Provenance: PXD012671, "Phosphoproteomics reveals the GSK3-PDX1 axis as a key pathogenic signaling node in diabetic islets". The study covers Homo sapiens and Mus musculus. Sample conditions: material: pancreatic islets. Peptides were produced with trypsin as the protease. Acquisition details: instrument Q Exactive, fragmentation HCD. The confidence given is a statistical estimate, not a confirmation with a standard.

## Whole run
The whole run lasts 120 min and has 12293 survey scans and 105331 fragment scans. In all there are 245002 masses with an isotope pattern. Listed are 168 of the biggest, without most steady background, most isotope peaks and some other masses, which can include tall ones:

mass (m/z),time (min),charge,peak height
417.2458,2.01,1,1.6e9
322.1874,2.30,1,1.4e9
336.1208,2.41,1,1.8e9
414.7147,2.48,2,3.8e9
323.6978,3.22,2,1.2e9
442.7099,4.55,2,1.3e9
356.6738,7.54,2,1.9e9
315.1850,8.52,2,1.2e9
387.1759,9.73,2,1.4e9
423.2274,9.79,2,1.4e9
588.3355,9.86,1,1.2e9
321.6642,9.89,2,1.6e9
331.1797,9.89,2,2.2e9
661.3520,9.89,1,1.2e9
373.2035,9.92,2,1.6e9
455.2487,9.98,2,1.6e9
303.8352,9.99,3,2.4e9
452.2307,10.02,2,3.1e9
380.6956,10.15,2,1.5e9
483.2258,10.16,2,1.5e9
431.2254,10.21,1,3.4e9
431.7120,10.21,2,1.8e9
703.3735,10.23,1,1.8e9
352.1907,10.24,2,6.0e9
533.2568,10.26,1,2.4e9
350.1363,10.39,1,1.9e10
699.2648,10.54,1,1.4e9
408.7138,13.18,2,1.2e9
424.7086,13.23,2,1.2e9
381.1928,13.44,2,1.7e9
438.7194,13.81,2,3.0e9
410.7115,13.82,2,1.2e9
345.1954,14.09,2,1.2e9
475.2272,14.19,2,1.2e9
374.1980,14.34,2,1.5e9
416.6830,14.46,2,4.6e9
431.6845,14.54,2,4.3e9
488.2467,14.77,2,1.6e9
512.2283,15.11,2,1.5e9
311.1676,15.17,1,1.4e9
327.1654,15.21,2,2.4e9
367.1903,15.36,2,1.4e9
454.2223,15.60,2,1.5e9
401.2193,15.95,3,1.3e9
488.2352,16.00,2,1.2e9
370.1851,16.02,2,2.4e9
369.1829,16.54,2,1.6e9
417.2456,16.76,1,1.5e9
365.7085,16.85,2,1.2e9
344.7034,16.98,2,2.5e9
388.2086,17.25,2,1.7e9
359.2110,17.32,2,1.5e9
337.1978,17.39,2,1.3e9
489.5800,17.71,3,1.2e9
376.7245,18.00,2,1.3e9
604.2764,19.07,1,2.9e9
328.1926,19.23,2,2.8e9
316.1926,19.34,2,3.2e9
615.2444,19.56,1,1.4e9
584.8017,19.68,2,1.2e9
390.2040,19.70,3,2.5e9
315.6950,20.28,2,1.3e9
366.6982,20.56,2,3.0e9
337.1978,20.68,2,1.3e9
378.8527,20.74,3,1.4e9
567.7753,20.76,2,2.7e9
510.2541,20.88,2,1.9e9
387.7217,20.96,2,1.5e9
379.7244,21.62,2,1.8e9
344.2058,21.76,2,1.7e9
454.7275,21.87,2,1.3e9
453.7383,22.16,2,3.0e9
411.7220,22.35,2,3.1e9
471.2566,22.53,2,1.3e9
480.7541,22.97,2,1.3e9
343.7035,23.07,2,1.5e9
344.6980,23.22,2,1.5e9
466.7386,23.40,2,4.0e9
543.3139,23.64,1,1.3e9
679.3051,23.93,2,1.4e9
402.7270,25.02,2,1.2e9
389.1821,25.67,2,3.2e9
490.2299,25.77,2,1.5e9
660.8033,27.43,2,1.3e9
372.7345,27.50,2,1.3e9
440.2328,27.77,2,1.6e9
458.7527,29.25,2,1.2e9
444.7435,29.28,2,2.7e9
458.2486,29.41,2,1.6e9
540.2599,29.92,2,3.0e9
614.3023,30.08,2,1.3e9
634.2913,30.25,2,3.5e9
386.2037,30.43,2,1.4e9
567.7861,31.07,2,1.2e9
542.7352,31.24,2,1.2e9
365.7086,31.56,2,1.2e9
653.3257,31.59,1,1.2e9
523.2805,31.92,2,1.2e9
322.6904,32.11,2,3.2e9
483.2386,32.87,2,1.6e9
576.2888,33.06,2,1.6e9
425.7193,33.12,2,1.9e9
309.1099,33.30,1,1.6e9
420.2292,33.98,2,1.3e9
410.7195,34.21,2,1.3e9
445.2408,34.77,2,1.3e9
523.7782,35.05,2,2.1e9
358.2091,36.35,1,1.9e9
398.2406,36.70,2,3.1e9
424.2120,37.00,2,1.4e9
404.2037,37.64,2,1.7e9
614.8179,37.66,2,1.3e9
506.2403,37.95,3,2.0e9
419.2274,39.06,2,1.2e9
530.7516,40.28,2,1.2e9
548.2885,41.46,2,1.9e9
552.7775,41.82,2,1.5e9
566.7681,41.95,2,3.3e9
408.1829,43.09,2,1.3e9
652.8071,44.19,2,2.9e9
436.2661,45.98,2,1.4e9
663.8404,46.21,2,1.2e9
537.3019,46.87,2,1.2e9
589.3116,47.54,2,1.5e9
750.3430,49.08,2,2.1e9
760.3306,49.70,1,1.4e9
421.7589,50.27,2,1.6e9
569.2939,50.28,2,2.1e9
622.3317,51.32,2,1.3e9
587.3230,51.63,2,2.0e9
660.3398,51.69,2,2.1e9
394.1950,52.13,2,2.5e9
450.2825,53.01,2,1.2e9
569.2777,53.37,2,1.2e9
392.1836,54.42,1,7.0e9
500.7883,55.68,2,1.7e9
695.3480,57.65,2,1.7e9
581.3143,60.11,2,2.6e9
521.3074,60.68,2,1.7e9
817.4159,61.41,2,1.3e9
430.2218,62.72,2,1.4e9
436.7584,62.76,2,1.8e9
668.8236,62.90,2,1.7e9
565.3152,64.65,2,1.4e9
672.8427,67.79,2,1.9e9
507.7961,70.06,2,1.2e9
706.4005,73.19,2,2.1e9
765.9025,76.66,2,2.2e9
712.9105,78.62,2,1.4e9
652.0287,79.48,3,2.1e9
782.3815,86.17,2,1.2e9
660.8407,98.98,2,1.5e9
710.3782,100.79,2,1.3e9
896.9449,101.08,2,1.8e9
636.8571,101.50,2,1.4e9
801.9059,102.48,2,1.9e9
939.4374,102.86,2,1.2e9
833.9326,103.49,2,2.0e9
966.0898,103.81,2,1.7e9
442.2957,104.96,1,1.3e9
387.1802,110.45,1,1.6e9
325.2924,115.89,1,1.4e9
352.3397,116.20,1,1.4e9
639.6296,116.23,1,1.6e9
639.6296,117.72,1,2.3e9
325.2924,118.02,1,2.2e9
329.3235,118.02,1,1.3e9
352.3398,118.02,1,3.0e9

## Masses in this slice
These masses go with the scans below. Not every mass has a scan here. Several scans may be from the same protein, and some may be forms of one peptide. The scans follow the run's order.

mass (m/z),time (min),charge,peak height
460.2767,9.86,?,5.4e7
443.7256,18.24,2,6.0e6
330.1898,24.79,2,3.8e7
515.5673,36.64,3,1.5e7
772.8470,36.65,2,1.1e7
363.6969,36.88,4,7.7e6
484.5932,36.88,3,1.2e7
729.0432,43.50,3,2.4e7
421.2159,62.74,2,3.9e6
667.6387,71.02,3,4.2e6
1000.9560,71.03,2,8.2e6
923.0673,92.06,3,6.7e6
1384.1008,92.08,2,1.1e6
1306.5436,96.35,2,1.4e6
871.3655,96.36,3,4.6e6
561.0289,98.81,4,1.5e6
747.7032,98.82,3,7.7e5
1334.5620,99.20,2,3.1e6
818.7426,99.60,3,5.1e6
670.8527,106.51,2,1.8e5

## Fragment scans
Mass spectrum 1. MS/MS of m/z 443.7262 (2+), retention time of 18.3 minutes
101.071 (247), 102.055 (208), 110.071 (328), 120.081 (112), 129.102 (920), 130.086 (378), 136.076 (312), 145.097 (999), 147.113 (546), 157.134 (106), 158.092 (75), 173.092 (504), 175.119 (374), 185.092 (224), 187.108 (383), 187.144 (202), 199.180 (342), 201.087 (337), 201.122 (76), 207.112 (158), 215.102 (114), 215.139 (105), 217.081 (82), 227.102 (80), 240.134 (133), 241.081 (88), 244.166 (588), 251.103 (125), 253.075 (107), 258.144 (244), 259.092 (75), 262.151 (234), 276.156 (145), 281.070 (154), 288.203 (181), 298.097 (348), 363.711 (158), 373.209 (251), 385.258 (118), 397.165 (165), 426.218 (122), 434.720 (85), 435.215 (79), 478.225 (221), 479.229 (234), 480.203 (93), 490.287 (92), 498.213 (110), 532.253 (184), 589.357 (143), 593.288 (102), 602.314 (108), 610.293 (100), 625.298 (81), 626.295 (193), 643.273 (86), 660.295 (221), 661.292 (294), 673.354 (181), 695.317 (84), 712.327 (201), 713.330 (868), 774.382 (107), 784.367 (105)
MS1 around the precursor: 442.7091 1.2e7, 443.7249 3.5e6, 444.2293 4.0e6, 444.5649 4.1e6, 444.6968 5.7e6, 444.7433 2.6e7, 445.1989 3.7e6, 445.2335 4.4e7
Peaks accounted for: 147.11 is y1, 276.16 is y2, 490.29 is y4, 589.36 is y5, 363.71 is y6++, 298.10 is b2, 397.17 is b3, 498.21 is b4, 129.10 is y1-H2O, 130.09 is y1-NH3, 258.14 is y2-H2O, 480.20 is b4-H2O, 593.29 is b5-H2O, 434.72 is parent-H2O++, 435.22 is parent-NH3++, 102.06 is E immonium, 110.07 is H immonium
Match: C[+57.0215]HVTIEK (confidence 99%)
Source protein: E3 ubiquitin-protein ligase ARIH1 (ARIH1, Q9Y4X5)

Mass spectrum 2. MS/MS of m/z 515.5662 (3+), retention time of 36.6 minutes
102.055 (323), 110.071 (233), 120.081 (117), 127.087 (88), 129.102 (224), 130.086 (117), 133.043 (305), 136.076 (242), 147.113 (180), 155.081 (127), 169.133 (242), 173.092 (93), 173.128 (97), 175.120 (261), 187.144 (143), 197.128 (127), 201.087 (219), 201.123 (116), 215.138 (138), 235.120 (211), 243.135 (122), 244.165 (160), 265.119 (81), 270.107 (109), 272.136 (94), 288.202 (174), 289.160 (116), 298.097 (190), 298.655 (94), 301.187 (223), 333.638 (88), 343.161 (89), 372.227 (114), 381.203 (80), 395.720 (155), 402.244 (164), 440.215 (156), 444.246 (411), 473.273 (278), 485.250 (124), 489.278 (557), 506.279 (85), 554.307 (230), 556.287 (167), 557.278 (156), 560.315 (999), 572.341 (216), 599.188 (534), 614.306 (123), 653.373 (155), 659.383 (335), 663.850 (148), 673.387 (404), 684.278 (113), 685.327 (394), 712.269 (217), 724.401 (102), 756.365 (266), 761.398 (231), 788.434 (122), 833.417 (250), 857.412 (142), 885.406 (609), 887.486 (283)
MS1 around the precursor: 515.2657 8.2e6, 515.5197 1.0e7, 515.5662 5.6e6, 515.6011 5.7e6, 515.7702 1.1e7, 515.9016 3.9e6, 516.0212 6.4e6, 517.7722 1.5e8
Peaks accounted for: 147.11 is y1, 244.17 is y2, 301.19 is y3, 372.23 is y4, 473.27 is y5, 572.34 is y6, 673.39 is y7, 833.42 is y8, 298.10 is b2, 599.19 is b5, 712.27 is b6, 129.10 is y1-H2O, 130.09 is y1-NH3, 684.28 is a6, 102.06 is E immonium, 110.07 is H immonium, 133.04 is C(cam) immonium
Match: HC[+57.0215]EDGIC[+57.0215]TVTAGPK (confidence 99%)
Source protein: Nuclear factor NF-kappa-B p105 subunit (NFKB1, P19838)

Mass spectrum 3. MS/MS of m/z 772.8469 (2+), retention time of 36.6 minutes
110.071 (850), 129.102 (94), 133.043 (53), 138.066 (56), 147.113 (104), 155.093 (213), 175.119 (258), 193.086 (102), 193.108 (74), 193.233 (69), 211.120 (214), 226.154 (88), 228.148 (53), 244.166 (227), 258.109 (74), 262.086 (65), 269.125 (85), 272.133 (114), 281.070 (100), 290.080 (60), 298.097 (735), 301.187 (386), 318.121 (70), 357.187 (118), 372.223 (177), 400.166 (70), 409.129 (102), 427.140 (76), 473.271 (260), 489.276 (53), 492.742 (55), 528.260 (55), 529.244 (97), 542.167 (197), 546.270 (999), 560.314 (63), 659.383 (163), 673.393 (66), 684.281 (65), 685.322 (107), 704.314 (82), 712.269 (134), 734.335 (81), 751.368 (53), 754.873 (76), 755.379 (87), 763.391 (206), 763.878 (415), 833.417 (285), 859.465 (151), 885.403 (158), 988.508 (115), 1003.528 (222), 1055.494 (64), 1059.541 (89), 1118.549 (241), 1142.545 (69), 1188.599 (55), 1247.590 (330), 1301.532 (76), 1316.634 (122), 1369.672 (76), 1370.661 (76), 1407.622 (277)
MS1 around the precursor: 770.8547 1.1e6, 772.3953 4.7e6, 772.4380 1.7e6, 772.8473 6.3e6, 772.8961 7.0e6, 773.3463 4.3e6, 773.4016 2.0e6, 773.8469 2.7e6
The same neutral mass as scan 2, in a different charge state and at about the same time. The peaks in common include that scan's b6, y1, y2, y3, y4, y5, y7 and y8.
Peaks accounted for: 147.11 is y1, 244.17 is y2, 301.19 is y3, 372.22 is y4, 473.27 is y5, 673.39 is y7, 833.42 is y8, 1003.53 is y10, 1118.55 is y11, 1247.59 is y12, 1407.62 is y13, 704.31 is y13++, 298.10 is b2, 427.14 is b3, 542.17 is b4, 712.27 is b6, 1301.53 is b12, 129.10 is y1-H2O, 226.15 is y2-H2O, 409.13 is b3-H2O, 684.28 is a6, 262.09 is internal C[+57.0215]T, 290.08 is internal C[+57.0215]E, 110.07 is H immonium, 133.04 is C(cam) immonium
Match: HC[+57.0215]EDGIC[+57.0215]TVTAGPK (confidence 99%)
Source protein: Nuclear factor NF-kappa-B p105 subunit (NFKB1, P19838)

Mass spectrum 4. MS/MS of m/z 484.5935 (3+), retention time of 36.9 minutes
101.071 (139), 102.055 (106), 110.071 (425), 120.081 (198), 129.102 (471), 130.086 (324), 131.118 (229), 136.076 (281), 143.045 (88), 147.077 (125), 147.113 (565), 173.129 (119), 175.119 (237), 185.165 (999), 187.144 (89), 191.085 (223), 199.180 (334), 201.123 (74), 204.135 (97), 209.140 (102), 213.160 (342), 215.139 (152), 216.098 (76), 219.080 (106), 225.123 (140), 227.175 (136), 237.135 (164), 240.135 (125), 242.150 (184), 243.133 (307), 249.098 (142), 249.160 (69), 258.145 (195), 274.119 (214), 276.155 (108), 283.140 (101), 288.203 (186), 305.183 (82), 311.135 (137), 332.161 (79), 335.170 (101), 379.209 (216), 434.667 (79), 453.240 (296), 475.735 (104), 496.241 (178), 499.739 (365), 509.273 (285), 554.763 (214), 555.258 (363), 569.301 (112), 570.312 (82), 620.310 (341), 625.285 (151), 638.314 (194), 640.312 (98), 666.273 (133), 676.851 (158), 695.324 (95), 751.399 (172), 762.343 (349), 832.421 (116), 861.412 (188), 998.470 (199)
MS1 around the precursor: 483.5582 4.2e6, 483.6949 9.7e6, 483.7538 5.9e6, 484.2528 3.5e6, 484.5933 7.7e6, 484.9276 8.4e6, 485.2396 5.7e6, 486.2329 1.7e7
Peaks accounted for: 147.11 is y1, 276.16 is y2, 496.24 is y4, 625.29 is y5, 762.34 is y6, 861.41 is y7, 998.47 is y8, 499.74 is y8++, 620.31 is y10++, 676.85 is y11++, 213.16 is b2, 129.10 is y1-H2O, 130.09 is y1-NH3, 258.15 is y2-H2O, 554.76 is y9-H2O++, 555.26 is y9-NH3++, 185.17 is a2, 199.18 is internal LL-CO, 209.14 is internal HV-CO, 227.18 is internal LL, 237.14 is internal HV, 242.15 is internal LQ, 379.21 is internal LQH, 101.07 is Q immonium, 102.06 is E immonium, 110.07 is H immonium, 136.08 is Y immonium
Match: VLLQHVHEGYEK (confidence 99%)
Source protein: E3 ubiquitin-protein ligase ARIH1 (ARIH1, Q9Y4X5)

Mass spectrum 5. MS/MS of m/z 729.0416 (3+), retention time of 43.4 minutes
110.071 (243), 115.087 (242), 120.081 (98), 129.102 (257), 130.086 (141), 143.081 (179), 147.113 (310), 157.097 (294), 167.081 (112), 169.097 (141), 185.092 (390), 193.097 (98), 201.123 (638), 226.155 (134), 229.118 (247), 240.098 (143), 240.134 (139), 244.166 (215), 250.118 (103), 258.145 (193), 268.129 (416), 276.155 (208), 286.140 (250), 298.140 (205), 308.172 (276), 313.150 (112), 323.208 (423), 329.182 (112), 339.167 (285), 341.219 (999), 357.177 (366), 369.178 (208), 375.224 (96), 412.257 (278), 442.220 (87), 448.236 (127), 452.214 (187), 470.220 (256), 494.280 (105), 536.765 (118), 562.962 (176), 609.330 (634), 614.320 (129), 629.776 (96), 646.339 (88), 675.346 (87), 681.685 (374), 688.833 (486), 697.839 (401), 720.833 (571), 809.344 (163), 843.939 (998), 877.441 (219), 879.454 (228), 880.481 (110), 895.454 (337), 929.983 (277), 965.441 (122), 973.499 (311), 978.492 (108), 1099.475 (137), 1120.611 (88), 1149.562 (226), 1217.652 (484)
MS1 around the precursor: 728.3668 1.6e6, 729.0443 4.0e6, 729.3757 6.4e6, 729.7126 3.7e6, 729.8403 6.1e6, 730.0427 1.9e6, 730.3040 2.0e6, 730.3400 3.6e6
Peaks accounted for: 147.11 is y1, 244.17 is y2, 341.22 is y3, 412.26 is y4, 895.45 is y9, 1217.65 is y12, 609.33 is y12++, 843.94 is y17++, 879.45 is y18++, 929.98 is y19++, 973.50 is y20++, 681.69 is y21+++, 143.08 is b2, 240.13 is b3, 129.10 is y1-H2O, 130.09 is y1-NH3, 226.16 is y2-H2O, 323.21 is y3-H2O, 877.44 is y9-H2O, 115.09 is a2, 268.13 is internal PST-H2O, 286.14 is internal PST, 298.14 is internal PAE, 357.18 is internal APST, 369.18 is internal APAE
Match: AAPSTAPAEATPPKPGEAEAPPK (confidence 99%)
Source protein: BAG family molecular chaperone regulator 3 (BAG3, O95817)

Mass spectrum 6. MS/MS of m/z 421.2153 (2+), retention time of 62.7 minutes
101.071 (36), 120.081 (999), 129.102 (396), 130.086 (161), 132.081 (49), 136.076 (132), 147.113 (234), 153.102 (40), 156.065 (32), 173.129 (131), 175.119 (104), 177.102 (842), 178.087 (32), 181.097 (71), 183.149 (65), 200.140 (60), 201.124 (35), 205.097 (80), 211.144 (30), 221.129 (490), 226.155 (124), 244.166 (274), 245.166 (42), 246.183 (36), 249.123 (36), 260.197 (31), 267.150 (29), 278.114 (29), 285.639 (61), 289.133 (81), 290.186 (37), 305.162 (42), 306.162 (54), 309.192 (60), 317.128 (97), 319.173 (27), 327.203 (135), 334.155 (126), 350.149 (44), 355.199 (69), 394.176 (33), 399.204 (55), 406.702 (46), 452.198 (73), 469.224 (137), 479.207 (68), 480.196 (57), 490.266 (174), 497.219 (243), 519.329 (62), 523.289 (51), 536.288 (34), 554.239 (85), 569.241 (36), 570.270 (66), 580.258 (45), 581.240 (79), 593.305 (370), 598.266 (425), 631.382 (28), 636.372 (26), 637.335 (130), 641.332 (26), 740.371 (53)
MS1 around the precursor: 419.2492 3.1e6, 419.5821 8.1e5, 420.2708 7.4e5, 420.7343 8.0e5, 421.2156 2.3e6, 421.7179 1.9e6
Peaks accounted for: 147.11 is y1, 244.17 is y2, 327.20 is y3, 490.27 is y4, 637.34 is y5, 319.17 is y5++, 205.10 is b2, 598.27 is b5, 129.10 is y1-H2O, 130.09 is y1-NH3, 226.16 is y2-H2O, 309.19 is y3-H2O, 334.16 is b3-H2O, 497.22 is b4-H2O, 580.26 is b5-H2O, 177.10 is a2, 570.27 is a5, 153.10 is internal T[-18.0106]P-CO, 181.10 is internal T[-18.0106]P, 394.18 is internal FYT[-18.0106], 120.08 is F immonium, 136.08 is Y immonium
Match: GFFYT[-18.0106]PK (confidence 90%)
Source protein: Insulin (INS, P01308) (or a close relative)

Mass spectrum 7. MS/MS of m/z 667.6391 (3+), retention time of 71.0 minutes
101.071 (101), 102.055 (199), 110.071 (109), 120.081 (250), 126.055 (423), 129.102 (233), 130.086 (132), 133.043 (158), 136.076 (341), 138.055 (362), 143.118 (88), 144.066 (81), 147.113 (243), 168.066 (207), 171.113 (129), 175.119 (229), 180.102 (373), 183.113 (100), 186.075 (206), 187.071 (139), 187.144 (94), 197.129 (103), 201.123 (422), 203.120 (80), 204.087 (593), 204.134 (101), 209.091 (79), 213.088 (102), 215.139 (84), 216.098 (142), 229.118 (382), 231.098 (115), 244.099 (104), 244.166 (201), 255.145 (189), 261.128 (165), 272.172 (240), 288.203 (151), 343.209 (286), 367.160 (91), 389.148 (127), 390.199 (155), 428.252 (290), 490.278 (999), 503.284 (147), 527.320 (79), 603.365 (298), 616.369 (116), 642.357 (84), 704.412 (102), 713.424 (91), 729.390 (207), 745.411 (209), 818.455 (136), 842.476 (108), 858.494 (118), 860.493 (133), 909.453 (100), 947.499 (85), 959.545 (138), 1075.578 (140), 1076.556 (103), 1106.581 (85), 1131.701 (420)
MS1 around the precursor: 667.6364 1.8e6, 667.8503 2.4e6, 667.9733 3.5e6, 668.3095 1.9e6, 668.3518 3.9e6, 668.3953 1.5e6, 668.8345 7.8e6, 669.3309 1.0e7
Peaks accounted for: 175.12 is y1, 272.17 is y2, 343.21 is y3, 490.28 is y4, 603.37 is y5, 704.41 is y6, 818.46 is y7, 947.50 is y8, 229.12 is b2, 389.15 is b3, 255.15 is y2-NH3, 201.12 is a2, 101.07 is Q immonium, 102.06 is E immonium, 120.08 is F immonium, 133.04 is C(cam) immonium, 136.08 is Y immonium
Match: LDC[+57.0215]SQGYTEENTIFAPR (confidence 99%)
Source protein: Protein PBDC1 (PBDC1, Q9BVG4)
Another precursor seems to contribute: IM[+15.9949]NTFSVVPSPK [z=2] - 147.11 is y1, 244.17 is y2, 261.13 is b2, 428.25 is y4, 527.32 is y5, 713.42 is y7, 860.49 is y8, 1075.58 is y10

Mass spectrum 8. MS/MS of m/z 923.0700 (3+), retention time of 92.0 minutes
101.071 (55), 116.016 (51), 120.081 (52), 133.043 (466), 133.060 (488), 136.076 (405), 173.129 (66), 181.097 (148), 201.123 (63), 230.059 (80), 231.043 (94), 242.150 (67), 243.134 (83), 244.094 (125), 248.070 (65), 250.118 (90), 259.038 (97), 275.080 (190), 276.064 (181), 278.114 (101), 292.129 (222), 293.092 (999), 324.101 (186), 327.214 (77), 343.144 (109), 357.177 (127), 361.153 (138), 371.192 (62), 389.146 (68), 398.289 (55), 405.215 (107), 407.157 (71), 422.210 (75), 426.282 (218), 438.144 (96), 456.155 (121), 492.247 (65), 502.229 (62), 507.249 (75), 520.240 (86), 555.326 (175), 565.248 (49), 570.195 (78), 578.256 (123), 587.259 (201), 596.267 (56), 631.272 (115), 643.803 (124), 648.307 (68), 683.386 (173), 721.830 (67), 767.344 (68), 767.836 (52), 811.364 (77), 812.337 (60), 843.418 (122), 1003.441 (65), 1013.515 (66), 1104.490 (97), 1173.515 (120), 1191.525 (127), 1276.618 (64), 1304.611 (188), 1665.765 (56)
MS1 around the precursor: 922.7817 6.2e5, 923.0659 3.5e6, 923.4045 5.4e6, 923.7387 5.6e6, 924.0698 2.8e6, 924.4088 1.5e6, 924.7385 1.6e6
Peaks accounted for: 133.06 is y1, 293.09 is y2, 456.16 is y3, 570.20 is y4, 812.34 is y6, 327.21 is b3, 426.28 is b4, 555.33 is b5, 683.39 is b6, 843.42 is b7, 422.21 is b7++, 1003.44 is b8, 502.23 is b8++, 1104.49 is b9, 1191.53 is b10, 596.27 is b10++, 1304.61 is b11, 275.08 is y2-H2O, 276.06 is y2-NH3, 438.14 is y3-H2O, 1173.52 is b10-H2O, 587.26 is b10-H2O++, 643.80 is b11-H2O++, 767.34 is b13-H2O++, 767.84 is b13-NH3++, 398.29 is a4, 1276.62 is a11, 173.13 is internal SI-CO, 201.12 is internal SI, 230.06 is internal C[+57.0215]S-H2O, 242.15 is internal QL, 243.13 is internal LE, 244.09 is internal EN, 248.07 is internal C[+57.0215]S, 250.12 is internal NY-CO, 278.11 is internal NY, 292.13 is internal YQ, 324.10 is internal YC[+57.0215], 343.14 is internal SIC[+57.0215]-H2O, 357.18 is internal VEQ, 361.15 is internal SIC[+57.0215], 371.19 is internal QLE, 389.15 is internal ENY-H2O, 405.22 is internal LYQ, 407.16 is internal ENY, 492.25 is internal SLYQ, 520.24 is internal LENY, 101.07 is Q immonium, 133.04 is C(cam) immonium, 136.08 is Y immonium
Match: RGIVEQC[+57.0215]C[+57.0215]TSIC[+57.0215]SLYQLENYC[+57.0215]N (confidence 99%)
Source protein: Insulin (INS, P01308)

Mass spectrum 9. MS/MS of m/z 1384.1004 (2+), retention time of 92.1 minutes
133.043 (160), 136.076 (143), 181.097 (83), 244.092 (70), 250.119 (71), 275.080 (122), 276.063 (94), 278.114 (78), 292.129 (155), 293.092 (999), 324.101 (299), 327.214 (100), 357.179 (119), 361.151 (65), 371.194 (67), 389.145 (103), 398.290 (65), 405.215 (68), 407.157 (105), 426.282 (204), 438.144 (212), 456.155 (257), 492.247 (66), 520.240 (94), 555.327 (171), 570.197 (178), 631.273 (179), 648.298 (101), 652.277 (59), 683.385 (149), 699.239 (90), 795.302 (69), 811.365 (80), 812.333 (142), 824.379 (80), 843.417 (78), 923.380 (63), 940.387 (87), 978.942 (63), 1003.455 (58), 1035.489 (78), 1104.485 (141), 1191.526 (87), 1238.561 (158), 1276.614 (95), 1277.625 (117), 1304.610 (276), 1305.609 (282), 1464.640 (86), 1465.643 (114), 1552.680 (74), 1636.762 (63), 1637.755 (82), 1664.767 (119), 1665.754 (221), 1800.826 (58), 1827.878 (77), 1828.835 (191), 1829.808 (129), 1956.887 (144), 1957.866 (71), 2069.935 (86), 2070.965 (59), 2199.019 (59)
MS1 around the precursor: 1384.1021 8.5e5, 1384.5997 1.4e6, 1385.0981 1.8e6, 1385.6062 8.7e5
The same neutral mass as scan 8, in a different charge state and at about the same time. The peaks in common include that scan's b8, b9, b10, b11, y2, y3, y4 and y6.
Peaks accounted for: 293.09 is y2, 456.16 is y3, 570.20 is y4, 699.24 is y5, 812.33 is y6, 940.39 is y7, 327.21 is b3, 426.28 is b4, 555.33 is b5, 683.39 is b6, 843.42 is b7, 1003.46 is b8, 1104.49 is b9, 1191.53 is b10, 1304.61 is b11, 1464.64 is b12, 1664.77 is b14, 275.08 is y2-H2O, 276.06 is y2-NH3, 438.14 is y3-H2O, 795.30 is y6-NH3, 824.38 is b14-NH3++, 398.29 is a4, 1276.61 is a11, 1636.76 is a14, 244.09 is internal EN, 250.12 is internal NY-CO, 278.11 is internal NY, 292.13 is internal YQ, 324.10 is internal YC[+57.0215], 357.18 is internal VEQ, 371.19 is internal QLE, 389.15 is internal ENY-H2O, 405.22 is internal LYQ, 407.16 is internal ENY, 492.25 is internal SLYQ, 520.24 is internal LENY, 133.04 is C(cam) immonium, 136.08 is Y immonium, 1277.63 is a11 M+1, 1305.61 is b11 M+1, 1465.64 is b12 M+1, 1637.76 is a14 M+1
Match: RGIVEQC[+57.0215]C[+57.0215]TSIC[+57.0215]SLYQLENYC[+57.0215]N (confidence 99%)
Source protein: Insulin (INS, P01308)

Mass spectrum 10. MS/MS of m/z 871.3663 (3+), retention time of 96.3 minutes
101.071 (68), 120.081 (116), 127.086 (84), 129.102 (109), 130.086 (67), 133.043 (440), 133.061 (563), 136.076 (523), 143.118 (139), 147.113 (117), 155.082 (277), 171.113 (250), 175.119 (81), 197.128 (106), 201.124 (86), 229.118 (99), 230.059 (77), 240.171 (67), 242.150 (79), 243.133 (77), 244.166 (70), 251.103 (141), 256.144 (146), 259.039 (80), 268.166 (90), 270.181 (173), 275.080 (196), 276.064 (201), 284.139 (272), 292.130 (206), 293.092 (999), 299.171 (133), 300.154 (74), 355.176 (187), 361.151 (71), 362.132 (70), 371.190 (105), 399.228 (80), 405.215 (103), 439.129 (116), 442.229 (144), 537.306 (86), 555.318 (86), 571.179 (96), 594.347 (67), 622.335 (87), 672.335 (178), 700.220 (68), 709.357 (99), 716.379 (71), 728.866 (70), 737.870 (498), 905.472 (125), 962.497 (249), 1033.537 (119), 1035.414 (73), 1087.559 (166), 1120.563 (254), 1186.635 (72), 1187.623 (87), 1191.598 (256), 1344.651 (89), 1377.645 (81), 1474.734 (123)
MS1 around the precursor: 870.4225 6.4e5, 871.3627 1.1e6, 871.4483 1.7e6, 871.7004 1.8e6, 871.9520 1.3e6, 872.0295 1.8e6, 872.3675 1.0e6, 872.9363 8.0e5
Peaks accounted for: 133.06 is y1, 293.09 is y2, 571.18 is y4, 700.22 is y5, 171.11 is b2, 270.18 is b3, 399.23 is b4, 1035.41 is b9, 275.08 is y2-H2O, 276.06 is y2-NH3, 439.13 is y3-NH3, 143.12 is a2, 361.15 is internal SIC[+57.0215], 371.19 is internal QLE, 405.22 is internal LYQ, 101.07 is Q immonium, 133.04 is C(cam) immonium, 136.08 is Y immonium
Match: GIVEQC[+57.0215]C[+57.0215]TSIC[+57.0215]SLYQLEN[+0.9840]YC[+57.0215]N (confidence 90%)
Source protein: Insulin (INS, P01308)

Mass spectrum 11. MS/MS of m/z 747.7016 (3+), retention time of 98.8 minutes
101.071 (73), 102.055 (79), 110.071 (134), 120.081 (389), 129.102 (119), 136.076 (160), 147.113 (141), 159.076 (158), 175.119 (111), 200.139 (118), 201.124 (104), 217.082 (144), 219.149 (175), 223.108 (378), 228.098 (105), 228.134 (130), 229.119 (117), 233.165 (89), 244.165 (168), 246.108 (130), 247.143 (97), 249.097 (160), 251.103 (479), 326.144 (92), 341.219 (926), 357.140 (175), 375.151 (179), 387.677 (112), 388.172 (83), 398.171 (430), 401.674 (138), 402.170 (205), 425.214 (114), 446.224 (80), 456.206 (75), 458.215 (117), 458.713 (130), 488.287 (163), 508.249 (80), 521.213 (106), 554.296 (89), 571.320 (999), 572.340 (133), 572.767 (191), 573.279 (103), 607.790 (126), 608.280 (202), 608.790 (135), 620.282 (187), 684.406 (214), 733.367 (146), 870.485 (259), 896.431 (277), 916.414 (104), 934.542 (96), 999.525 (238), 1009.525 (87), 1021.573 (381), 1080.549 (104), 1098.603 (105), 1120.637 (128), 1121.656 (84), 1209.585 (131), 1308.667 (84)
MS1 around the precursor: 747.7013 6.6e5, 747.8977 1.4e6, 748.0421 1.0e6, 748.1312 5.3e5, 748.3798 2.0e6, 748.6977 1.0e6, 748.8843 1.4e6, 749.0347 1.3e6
Peaks accounted for: 175.12 is y1, 521.21 is y4, 620.28 is y5, 733.37 is y6, 896.43 is y7, 1009.53 is y8, 1080.55 is y9, 1209.59 is y10, 1308.67 is y11, 249.10 is b2-NH3, 401.67 is b7-H2O++, 402.17 is b7-NH3++, 916.41 is b8-NH3, 458.22 is b8-H2O++, 458.71 is b8-NH3++, 508.25 is b9-NH3++, 572.77 is b10-NH3++, 607.79 is b11-H2O++, 608.28 is b11-NH3++, 101.07 is a1, 102.06 is E immonium, 110.07 is H immonium, 136.08 is Y immonium
Match: QHLC[+57.0215]GSHLVEALYLVC[+57.0215]GER (confidence 99%)
Source protein: Insulin (INS, P01308) (or a close relative)

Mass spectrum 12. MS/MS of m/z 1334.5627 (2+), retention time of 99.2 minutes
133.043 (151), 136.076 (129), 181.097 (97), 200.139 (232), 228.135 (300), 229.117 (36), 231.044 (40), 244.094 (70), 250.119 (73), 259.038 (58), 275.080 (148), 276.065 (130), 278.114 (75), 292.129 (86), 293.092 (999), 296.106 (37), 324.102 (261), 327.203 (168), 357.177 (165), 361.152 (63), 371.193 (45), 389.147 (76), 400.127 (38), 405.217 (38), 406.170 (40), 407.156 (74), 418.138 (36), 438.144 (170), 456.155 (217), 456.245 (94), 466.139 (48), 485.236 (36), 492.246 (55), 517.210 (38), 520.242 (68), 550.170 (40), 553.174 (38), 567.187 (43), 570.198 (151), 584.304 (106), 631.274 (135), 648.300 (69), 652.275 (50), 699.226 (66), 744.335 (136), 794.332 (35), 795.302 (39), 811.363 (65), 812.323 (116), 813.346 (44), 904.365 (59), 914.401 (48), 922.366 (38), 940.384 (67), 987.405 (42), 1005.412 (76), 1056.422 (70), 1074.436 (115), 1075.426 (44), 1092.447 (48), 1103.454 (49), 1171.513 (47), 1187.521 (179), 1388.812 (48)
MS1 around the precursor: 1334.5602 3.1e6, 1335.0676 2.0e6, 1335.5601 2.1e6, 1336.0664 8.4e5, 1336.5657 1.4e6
Relative to scan 9, the neutral mass is about 99.08 Da lighter. The peaks in common include that scan's y2, y3, y4, y6 and y7. Shifted by that mass: that scan's b3 to 228.14 (b2 here), b4 to 327.20 (b3 here), b5 to 456.25 (b4 here), b6 to 584.30 (b5 here), b7 to 744.34 (b6 here).
Peaks accounted for: 293.09 is y2, 456.16 is y3, 570.20 is y4, 812.32 is y6, 940.38 is y7, 1103.45 is y8, 228.14 is b2, 327.20 is b3, 456.25 is b4, 584.30 is b5, 744.34 is b6, 904.37 is b7, 1005.41 is b8, 1092.45 is b9, 275.08 is y2-H2O, 276.07 is y2-NH3, 438.14 is y3-H2O, 553.17 is y4-NH3, 795.30 is y6-NH3, 922.37 is y7-H2O, 987.41 is b8-H2O, 1074.44 is b9-H2O, 1075.43 is b9-NH3, 1187.52 is b10-H2O, 200.14 is a2, 229.12 is internal VE, 244.09 is internal EN, 250.12 is internal NY-CO, 278.11 is internal NY, 292.13 is internal YQ, 296.11 is internal YC[+57.0215]-CO, 324.10 is internal YC[+57.0215], 357.18 is internal VEQ, 361.15 is internal SIC[+57.0215], 371.19 is internal QLE, 389.15 is internal ENY-H2O, 400.13 is internal EQC[+57.0215]-H2O, 405.22 is internal LYQ, 407.16 is internal ENY, 418.14 is internal EQC[+57.0215], 485.24 is internal QLEN, 492.25 is internal SLYQ, 517.21 is internal VEQC[+57.0215], 520.24 is internal LENY, 567.19 is internal ENYC[+57.0215], 133.04 is C(cam) immonium, 136.08 is Y immonium
Match: [+57.0215]-GIVEQC[+57.0215]C[+57.0215]TSIC[+57.0215]SLYQLENYC[+57.0215]N (confidence 75%); alternatively other (confidence 25%)
Source protein: Insulin (INS, P01308), if the peptide is right

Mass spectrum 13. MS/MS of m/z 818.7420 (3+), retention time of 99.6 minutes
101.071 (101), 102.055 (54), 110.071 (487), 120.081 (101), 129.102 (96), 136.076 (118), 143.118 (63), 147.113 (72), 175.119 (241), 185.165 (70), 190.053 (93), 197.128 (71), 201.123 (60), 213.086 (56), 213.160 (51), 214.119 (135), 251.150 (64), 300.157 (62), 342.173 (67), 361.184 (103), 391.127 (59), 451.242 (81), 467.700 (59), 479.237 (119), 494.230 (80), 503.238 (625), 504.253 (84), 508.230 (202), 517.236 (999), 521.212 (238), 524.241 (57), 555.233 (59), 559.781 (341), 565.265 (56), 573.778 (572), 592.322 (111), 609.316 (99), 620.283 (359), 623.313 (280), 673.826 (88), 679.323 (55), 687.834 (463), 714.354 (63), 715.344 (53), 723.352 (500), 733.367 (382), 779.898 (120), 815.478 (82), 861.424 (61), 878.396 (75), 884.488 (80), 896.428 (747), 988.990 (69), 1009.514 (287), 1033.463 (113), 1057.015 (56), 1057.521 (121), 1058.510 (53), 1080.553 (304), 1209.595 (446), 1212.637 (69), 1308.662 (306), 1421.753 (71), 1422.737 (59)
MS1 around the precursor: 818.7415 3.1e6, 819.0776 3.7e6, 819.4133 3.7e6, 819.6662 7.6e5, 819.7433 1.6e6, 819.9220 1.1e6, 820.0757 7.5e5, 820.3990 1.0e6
Against scan 11, this peptide measures about 213.12 Da heavier. The peaks in common include scan 11's y4, y5, y6, y7, y8, y9, y10 and y11.
Peaks accounted for: 175.12 is y1, 361.18 is y3, 521.21 is y4, 620.28 is y5, 733.37 is y6, 896.43 is y7, 1009.51 is y8, 1080.55 is y9, 1209.60 is y10, 1308.66 is y11, 1421.75 is y12, 1057.02 is y18++, 214.12 is b2, 479.24 is b4, 592.32 is b5, 1033.46 is b9, 517.24 is b9++, 573.78 is b10++, 623.31 is b11++, 687.83 is b12++, 723.35 is b13++, 779.90 is b14++, 861.42 is b15++, 878.40 is b8-H2O, 508.23 is b9-H2O++, 565.27 is b10-NH3++, 679.32 is b12-NH3++, 451.24 is a4, 185.17 is internal LV-CO, 213.16 is internal LV, 251.15 is internal HL, 300.16 is internal VEA, 101.07 is Q immonium, 102.06 is E immonium, 110.07 is H immonium, 136.08 is Y immonium, 1057.52 is y18++ M+1
Match: VNQHLC[+57.0215]GSHLVEALYLVC[+57.0215]GER (confidence 99%)
Source protein: Insulin (INS, P01308) (or a close relative)

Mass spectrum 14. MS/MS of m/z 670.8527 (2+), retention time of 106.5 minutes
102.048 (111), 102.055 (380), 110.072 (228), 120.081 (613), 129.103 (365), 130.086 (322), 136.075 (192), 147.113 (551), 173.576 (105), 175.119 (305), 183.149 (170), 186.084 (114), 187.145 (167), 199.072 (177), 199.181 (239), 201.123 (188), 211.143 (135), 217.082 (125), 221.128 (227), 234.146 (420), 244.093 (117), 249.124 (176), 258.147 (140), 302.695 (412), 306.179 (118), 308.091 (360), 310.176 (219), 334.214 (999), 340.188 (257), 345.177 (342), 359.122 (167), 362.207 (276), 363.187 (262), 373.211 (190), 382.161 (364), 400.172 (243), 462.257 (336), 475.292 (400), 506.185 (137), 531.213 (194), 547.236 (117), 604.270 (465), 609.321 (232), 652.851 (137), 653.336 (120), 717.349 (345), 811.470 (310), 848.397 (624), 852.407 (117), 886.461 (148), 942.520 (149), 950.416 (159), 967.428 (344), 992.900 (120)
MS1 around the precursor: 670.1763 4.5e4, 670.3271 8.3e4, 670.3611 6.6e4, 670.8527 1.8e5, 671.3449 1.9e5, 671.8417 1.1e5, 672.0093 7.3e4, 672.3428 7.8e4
Peaks accounted for: none made
Match: none found

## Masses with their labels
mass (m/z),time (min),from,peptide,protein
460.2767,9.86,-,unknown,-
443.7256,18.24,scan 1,C[+57.0215]HVTIEK,ARIH1
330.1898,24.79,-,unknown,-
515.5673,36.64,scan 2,HC[+57.0215]EDGIC[+57.0215]TVTAGPK,NFKB1
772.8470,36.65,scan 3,HC[+57.0215]EDGIC[+57.0215]TVTAGPK,NFKB1
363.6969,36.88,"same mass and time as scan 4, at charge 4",VLLQHVHEGYEK,ARIH1
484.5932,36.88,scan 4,VLLQHVHEGYEK,ARIH1
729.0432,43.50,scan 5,AAPSTAPAEATPPKPGEAEAPPK,BAG3
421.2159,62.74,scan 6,GFFYT[-18.0106]PK,INS (or a close relative)
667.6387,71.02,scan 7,LDC[+57.0215]SQGYTEENTIFAPR,PBDC1
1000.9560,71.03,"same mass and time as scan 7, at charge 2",LDC[+57.0215]SQGYTEENTIFAPR,PBDC1
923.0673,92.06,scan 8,RGIVEQC[+57.0215]C[+57.0215]TSIC[+57.0215]SLYQLENYC[+57.0215]N,INS
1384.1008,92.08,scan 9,RGIVEQC[+57.0215]C[+57.0215]TSIC[+57.0215]SLYQLENYC[+57.0215]N,INS
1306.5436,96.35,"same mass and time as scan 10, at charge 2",GIVEQC[+57.0215]C[+57.0215]TSIC[+57.0215]SLYQLEN[+0.9840]YC[+57.0215]N,INS
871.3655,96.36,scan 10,GIVEQC[+57.0215]C[+57.0215]TSIC[+57.0215]SLYQLEN[+0.9840]YC[+57.0215]N,INS
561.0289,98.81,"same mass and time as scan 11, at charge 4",QHLC[+57.0215]GSHLVEALYLVC[+57.0215]GER,INS (or a close relative)
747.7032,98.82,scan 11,QHLC[+57.0215]GSHLVEALYLVC[+57.0215]GER,INS (or a close relative)
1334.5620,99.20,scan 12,[+57.0215]-GIVEQC[+57.0215]C[+57.0215]TSIC[+57.0215]SLYQLENYC[+57.0215]N (uncertain),"INS, if the peptide is right"
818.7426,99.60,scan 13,VNQHLC[+57.0215]GSHLVEALYLVC[+57.0215]GER,INS (or a close relative)
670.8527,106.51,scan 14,unknown,-

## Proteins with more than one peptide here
- Scans 1 and 4: 2 peptides of E3 ubiquitin-protein ligase ARIH1 (ARIH1, Q9Y4X5). These scans cover residues 347-353 and 538-549 of its 557 residues.
- Scans 6, 8, 9, 10, 11 and 13: 5 peptides of Insulin (INS, P01308). These scans cover residues 26-53 and 89-110 of its 110 residues. 3 of the peptides could also come from a close relative. Scan 12 may belong here too.